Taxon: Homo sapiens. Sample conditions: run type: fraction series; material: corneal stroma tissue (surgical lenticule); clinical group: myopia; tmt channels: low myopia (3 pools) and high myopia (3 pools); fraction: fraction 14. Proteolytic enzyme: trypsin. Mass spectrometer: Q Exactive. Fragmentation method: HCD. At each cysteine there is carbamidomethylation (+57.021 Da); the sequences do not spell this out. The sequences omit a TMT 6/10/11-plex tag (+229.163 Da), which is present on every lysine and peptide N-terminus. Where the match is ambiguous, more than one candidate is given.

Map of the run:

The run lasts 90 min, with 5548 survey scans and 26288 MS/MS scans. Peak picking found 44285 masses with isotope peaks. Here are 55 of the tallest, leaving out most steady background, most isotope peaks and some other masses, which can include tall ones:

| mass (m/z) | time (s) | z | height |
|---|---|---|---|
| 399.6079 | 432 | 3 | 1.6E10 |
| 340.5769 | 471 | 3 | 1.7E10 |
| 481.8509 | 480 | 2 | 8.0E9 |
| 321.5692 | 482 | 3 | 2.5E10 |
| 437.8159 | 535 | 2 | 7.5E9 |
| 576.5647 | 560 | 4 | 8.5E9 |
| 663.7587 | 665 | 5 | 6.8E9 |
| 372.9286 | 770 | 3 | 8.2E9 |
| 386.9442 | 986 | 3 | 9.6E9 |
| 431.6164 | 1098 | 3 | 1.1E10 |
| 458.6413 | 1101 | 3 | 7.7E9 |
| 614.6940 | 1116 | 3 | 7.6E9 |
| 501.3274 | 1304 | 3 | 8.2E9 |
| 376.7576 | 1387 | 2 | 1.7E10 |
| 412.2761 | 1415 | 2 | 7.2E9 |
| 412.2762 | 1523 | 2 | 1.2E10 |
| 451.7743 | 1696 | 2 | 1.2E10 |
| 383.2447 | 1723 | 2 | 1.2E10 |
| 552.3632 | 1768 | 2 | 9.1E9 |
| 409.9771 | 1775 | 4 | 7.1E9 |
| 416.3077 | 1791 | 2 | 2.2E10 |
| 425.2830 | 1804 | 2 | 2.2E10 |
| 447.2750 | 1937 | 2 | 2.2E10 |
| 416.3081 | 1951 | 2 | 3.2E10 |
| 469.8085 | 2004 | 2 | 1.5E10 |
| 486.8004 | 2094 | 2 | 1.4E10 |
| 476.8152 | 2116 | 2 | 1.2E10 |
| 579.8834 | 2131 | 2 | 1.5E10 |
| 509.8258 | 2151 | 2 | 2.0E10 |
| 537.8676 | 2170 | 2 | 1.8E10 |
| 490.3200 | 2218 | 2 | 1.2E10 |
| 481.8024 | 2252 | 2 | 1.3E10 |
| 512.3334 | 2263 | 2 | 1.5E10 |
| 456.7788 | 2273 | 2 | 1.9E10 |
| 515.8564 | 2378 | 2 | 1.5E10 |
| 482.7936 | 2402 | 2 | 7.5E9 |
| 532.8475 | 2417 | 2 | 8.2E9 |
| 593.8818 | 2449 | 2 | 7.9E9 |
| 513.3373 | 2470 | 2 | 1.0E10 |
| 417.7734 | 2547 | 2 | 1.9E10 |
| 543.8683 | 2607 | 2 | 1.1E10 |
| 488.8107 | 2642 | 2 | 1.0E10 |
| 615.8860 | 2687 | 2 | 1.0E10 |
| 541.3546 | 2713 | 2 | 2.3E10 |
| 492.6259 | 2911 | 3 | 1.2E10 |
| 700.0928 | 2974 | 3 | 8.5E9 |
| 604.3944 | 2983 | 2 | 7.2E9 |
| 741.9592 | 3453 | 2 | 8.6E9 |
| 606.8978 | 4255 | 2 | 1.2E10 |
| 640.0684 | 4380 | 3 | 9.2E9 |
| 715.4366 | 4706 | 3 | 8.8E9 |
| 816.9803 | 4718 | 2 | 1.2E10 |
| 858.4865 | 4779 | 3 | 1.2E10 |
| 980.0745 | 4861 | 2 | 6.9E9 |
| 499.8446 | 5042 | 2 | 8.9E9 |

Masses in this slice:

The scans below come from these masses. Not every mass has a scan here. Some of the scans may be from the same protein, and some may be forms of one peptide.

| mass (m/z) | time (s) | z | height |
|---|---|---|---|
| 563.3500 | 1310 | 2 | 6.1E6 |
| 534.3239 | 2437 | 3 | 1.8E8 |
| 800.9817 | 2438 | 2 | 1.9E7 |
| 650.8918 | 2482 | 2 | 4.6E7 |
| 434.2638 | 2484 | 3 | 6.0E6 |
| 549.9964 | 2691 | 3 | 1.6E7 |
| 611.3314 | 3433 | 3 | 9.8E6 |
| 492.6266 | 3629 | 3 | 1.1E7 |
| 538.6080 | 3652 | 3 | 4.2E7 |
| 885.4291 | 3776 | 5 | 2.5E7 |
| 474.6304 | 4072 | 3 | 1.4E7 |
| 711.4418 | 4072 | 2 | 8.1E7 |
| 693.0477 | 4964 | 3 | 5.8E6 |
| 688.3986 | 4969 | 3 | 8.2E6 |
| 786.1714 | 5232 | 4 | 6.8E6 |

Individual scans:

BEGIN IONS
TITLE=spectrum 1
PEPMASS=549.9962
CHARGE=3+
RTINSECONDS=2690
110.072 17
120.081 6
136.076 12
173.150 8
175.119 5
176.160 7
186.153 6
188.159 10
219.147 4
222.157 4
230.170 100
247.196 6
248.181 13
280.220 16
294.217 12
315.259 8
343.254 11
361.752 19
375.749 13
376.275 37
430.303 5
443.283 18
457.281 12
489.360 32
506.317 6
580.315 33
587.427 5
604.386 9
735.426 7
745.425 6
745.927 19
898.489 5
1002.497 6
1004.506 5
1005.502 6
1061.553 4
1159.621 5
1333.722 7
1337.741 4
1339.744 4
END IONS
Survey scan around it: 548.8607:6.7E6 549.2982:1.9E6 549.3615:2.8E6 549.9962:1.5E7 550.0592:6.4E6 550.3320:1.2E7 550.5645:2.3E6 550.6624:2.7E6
Marked peaks: [(136.076, "imm(Y)"), (230.170, "whole tag"), (294.217, "b1^2"), (375.749, "b2^2"), (376.275, "y1"), (457.281, "b3^2"), (489.360, "y2"), (580.315, "b5^2"), (587.427, "b1"), (604.386, "y3"), (735.426, "y4"), (898.489, "y5"), (1061.553, "y6"), (1159.621, "b5")]
Possible peptides:
1. KYYMDLK	99%
Source protein: Transcriptional activator protein Pur-alpha (PURA, Q00577)

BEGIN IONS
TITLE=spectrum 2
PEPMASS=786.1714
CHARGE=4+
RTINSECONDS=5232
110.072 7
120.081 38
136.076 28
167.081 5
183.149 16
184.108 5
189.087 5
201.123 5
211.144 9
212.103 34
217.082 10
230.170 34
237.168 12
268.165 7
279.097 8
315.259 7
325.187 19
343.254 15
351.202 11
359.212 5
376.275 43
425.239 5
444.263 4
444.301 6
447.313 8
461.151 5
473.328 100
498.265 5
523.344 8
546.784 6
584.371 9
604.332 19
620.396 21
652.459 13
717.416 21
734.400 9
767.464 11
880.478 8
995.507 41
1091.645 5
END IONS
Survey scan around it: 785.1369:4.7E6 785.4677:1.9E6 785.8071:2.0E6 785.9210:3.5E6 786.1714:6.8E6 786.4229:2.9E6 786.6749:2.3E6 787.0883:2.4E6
Marked peaks: [(120.081, "imm(F)"), (136.076, "imm(Y)"), (183.149, "int. PL-CO"), (184.108, "int. PN-CO"), (189.087, "int. SE-CO"), (201.123, "int. IS"), (211.144, "int. PL"), (212.103, "int. PN"), (217.082, "int. SE"), (230.170, "whole tag"), (237.168, "y2^2"), (268.165, "int. PLG"), (279.097, "int. YD"), (315.259, "a1"), (325.187, "int. LPN"), (343.254, "b1"), (376.275, "y1"), (444.301, "b2"), (461.151, "int. SEED"), (473.328, "y2"), (604.332, "b3"), (620.396, "y3"), (717.416, "b4"), (767.464, "y4"), (880.478, "b5"), (995.507, "b6"), (1091.645, "y7")]
Possible peptides:
1. ITCIYDPLGTISEEDLPNLFFPK isolated at M+1	99%
Source protein: Olfactomedin-like protein 1 (OLFML1, Q6UWY5)

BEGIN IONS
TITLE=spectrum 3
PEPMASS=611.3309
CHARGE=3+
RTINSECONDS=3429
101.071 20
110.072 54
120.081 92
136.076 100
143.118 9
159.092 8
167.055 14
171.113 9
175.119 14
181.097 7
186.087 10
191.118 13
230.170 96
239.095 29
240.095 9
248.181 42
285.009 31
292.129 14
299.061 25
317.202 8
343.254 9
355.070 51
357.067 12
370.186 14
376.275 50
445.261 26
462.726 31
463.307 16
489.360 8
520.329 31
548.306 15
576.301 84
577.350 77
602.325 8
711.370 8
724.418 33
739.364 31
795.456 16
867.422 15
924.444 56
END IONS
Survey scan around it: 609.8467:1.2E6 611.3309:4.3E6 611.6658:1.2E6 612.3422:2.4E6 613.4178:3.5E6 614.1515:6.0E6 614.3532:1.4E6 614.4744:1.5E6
Marked peaks: [(101.071, "imm(Q)"), (120.081, "imm(F)"), (136.076, "imm(Y)"), (143.118, "int. GL-CO"), (171.113, "int. GL"), (186.087, "int. QG"), (230.170, "whole tag"), (292.129, "int. YQ"), (317.202, "b1"), (376.275, "y1"), (445.261, "b3"), (463.307, "y2"), (520.329, "y3"), (548.306, "a4"), (576.301, "b4"), (577.350, "y4"), (711.370, "a5"), (724.418, "y5"), (739.364, "b5"), (795.456, "y6"), (867.422, "b6"), (924.444, "b7")]
Possible peptides:
1. SAGMYQGLAFGGSK	99%
Source protein: Dickkopf-related protein 2 (DKK2, Q9UBU2)

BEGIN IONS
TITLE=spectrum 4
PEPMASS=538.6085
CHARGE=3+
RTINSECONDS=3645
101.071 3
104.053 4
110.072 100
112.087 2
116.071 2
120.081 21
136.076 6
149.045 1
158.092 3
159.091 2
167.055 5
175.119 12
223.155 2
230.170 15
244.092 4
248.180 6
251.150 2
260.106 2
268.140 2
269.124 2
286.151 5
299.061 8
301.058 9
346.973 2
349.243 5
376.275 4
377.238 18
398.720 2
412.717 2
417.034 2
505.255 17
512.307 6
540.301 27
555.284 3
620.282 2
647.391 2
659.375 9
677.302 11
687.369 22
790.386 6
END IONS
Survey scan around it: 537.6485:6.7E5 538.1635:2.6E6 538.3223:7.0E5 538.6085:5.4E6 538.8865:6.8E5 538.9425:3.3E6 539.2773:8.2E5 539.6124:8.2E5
Marked peaks: [(101.071, "imm(Q)"), (104.053, "imm(M)"), (110.072, "imm(H)"), (112.087, "imm(R-NH3)"), (120.081, "imm(F)"), (136.076, "imm(Y)"), (158.092, "y1-NH3"), (175.119, "y1"), (223.155, "int. HL-CO"), (230.170, "whole tag"), (244.092, "int. GDA"), (251.150, "int. HL"), (260.106, "int. MQ"), (286.151, "y2-NH3"), (349.243, "a1"), (377.238, "b1"), (412.717, "b4^2"), (505.255, "y4"), (512.307, "a2"), (540.301, "b2"), (555.284, "b7^2"), (620.282, "y5"), (659.375, "a3"), (677.302, "y6"), (687.369, "b3"), (790.386, "y7")]
Possible peptides:
1. FYFHLGDAMQR	99%
Source protein: Aspartyl/asparaginyl beta-hydroxylase (ASPH, Q12797)

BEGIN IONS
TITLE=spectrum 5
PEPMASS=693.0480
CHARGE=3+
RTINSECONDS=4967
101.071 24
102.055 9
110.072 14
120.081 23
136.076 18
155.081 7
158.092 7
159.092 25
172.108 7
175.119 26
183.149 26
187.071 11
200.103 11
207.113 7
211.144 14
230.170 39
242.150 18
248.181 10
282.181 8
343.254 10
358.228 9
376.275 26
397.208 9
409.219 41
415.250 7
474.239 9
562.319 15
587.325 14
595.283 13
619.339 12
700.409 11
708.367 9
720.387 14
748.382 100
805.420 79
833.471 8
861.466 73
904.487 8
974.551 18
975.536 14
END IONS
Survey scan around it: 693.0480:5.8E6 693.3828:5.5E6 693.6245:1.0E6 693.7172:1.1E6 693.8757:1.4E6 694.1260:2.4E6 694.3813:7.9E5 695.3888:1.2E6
Marked peaks: [(101.071, "imm(Q)"), (102.055, "imm(E)"), (120.081, "imm(F)"), (158.092, "y1-NH3"), (172.108, "int. QA-CO"), (175.119, "y1"), (183.149, "int. PL-CO"), (187.071, "int. GE"), (200.103, "int. QA"), (211.144, "int. PL"), (230.170, "whole tag"), (242.150, "int. LQ"), (282.181, "int. PLA"), (358.228, "b1"), (397.208, "int. PLAD"), (409.219, "y3"), (415.250, "b2"), (562.319, "b3"), (595.283, "y5"), (619.339, "b4"), (708.367, "y6"), (720.387, "a5"), (748.382, "b5"), (805.420, "y7"), (833.471, "a6"), (861.466, "b6"), (904.487, "y8"), (974.551, "b7")]
Possible peptides:
1. QGFGELLQAVPLADSFR	99%
Source protein: DNA repair nuclease/redox regulator APEX1 (APEX1, P27695)

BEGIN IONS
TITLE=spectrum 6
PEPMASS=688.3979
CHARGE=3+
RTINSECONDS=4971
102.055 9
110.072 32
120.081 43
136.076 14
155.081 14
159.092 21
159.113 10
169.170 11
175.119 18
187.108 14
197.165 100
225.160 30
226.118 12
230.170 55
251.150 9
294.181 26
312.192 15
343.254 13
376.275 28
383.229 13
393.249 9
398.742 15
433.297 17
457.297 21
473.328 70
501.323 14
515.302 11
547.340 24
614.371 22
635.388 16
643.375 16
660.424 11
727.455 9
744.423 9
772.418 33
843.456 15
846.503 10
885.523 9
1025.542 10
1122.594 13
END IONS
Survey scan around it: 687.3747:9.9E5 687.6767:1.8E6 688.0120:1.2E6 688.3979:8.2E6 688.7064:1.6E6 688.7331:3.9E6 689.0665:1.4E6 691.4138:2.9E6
Marked peaks: [(120.081, "imm(F)"), (230.170, "whole tag"), (376.275, "y1"), (473.328, "y2"), (515.302, "b3"), (614.371, "b4"), (727.455, "b5"), (885.523, "b7")]
Possible peptides:
1. ADVVISAFGSVLSDPK	90%
Source protein: Dihydropyrimidine dehydrogenase [NADP(+)] (DPYD, Q12882)

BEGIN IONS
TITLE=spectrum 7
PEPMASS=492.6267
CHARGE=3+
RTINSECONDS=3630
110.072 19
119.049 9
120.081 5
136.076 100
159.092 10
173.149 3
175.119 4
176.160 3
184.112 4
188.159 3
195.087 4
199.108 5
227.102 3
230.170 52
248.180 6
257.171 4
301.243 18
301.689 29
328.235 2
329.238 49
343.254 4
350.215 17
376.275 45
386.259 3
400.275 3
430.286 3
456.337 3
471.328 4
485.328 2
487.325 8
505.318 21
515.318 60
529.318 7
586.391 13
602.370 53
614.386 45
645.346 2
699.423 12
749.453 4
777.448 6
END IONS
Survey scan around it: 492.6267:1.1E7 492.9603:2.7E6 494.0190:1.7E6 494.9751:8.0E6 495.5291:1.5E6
Marked peaks: [(136.076, "imm(Y)"), (159.092, "imm(W)"), (199.108, "int. PE-CO"), (227.102, "int. PE"), (230.170, "whole tag"), (301.243, "a1"), (301.689, "y3^2"), (329.238, "b1"), (350.215, "y4^2"), (376.275, "y1"), (487.325, "a2"), (505.318, "y2"), (515.318, "b2"), (586.391, "a3"), (602.370, "y3"), (614.386, "b3"), (699.423, "y4"), (749.453, "a4"), (777.448, "b4")]
Possible peptides:
1. VWVYPPEK	99%
Source protein: Hemopexin (HPX, P02790)

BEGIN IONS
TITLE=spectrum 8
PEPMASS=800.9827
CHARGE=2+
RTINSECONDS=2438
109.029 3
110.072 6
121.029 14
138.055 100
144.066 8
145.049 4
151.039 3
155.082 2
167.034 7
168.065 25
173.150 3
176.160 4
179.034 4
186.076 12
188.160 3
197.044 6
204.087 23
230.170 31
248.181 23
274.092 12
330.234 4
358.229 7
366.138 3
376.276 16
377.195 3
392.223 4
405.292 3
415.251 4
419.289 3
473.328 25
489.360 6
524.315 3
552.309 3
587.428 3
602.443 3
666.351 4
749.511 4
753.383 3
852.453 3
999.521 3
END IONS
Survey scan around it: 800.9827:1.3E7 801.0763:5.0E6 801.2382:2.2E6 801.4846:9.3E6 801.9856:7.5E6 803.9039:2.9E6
Marked peaks: [(110.072, "imm(H)"), (230.170, "whole tag"), (330.234, "a1"), (358.229, "b1"), (376.276, "y1"), (377.195, "b5^2"), (415.251, "b2"), (489.360, "y2"), (524.315, "a3"), (552.309, "b3"), (602.443, "y3"), (666.351, "b4"), (749.511, "y4"), (753.383, "b5"), (852.453, "b6"), (999.521, "b7")]
Possible peptides:
1. QGHNSVFLIK	99%
Source protein: Hemopexin (HPX, P02790)

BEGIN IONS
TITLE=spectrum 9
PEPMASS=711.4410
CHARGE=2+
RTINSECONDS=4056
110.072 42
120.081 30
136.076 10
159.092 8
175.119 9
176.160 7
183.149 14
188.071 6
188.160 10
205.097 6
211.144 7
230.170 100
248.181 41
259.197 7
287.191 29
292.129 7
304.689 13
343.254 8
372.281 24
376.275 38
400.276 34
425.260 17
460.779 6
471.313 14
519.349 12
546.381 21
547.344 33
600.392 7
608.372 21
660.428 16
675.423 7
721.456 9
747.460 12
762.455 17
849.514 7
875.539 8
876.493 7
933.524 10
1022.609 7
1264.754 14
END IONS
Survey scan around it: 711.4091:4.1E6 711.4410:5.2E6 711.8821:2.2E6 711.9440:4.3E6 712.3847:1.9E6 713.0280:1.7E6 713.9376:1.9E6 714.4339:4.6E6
Marked peaks: [(120.081, "imm(F)"), (230.170, "whole tag"), (259.197, "a1"), (287.191, "b1"), (372.281, "a2"), (376.275, "y1"), (400.276, "b2"), (519.349, "a3"), (546.381, "y3"), (547.344, "b3"), (660.428, "b4"), (675.423, "y4"), (747.460, "b5"), (762.455, "y5"), (875.539, "y6"), (933.524, "b7"), (1022.609, "y7")]
Possible peptides:
1. GLFLSEGLK	99%
Source protein: Alpha-1-antitrypsin (SERPINA1, P01009)

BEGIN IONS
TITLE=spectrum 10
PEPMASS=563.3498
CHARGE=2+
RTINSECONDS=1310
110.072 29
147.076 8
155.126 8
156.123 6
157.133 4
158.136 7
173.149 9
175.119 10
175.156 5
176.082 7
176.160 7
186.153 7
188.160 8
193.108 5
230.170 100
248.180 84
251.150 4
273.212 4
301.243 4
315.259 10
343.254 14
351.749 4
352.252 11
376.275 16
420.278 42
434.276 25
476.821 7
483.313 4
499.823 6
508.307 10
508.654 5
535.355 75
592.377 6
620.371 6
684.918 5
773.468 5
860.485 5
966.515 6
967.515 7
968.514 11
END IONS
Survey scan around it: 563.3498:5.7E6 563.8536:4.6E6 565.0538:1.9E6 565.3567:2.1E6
Marked peaks: nothing assigned
Possible peptides: no confident match

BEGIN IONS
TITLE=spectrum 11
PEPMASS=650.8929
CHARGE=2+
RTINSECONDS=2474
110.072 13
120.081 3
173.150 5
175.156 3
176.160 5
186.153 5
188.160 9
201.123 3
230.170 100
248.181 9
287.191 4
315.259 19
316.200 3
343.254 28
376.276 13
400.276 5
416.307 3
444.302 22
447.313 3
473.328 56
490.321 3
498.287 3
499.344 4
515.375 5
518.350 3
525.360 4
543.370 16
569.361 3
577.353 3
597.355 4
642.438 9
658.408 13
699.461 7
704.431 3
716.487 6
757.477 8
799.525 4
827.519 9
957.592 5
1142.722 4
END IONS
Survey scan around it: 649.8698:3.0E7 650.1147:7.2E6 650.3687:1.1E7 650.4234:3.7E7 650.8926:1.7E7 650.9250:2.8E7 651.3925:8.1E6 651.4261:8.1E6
Marked peaks: [(230.170, "whole tag"), (287.191, "b1"), (376.276, "y1"), (447.313, "y2"), (498.287, "b4"), (518.350, "y3"), (569.361, "a5"), (597.355, "b5"), (704.431, "y4")]
Possible peptides:
1. GPGGVWAAK	90%
Source protein: Serum amyloid A-4 protein (SAA4, P35542)

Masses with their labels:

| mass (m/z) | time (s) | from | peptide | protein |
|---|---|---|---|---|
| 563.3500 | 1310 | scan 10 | unknown | - |
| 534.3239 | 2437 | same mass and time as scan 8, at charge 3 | QGHNSVFLIK | HPX |
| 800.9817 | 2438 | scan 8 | QGHNSVFLIK | HPX |
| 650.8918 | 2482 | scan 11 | GPGGVWAAK | SAA4 |
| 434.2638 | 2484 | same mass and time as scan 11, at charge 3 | GPGGVWAAK | SAA4 |
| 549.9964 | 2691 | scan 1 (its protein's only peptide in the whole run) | KYYMDLK | PURA (rests on one peptide) |
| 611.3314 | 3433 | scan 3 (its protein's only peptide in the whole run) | SAGMYQGLAFGGSK | DKK2 (rests on one peptide) |
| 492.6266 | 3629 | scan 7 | VWVYPPEK | HPX |
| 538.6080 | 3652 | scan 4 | FYFHLGDAMQR | ASPH |
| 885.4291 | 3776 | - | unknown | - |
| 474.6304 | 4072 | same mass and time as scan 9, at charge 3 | GLFLSEGLK | SERPINA1 |
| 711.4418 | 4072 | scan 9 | GLFLSEGLK | SERPINA1 |
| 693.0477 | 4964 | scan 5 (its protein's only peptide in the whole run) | QGFGELLQAVPLADSFR | APEX1 (rests on one peptide) |
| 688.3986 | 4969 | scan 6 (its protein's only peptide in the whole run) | ADVVISAFGSVLSDPK | DPYD (rests on one peptide) |
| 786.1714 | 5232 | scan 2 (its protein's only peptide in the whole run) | ITCIYDPLGTISEEDLPNLFFPK isolated at M+1 | OLFML1 (rests on one peptide) |

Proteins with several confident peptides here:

- Scans 7 and 8: 2 peptides of Hemopexin (HPX, P02790). These scans cover residues 103-112 and 116-123 of its 462 residues.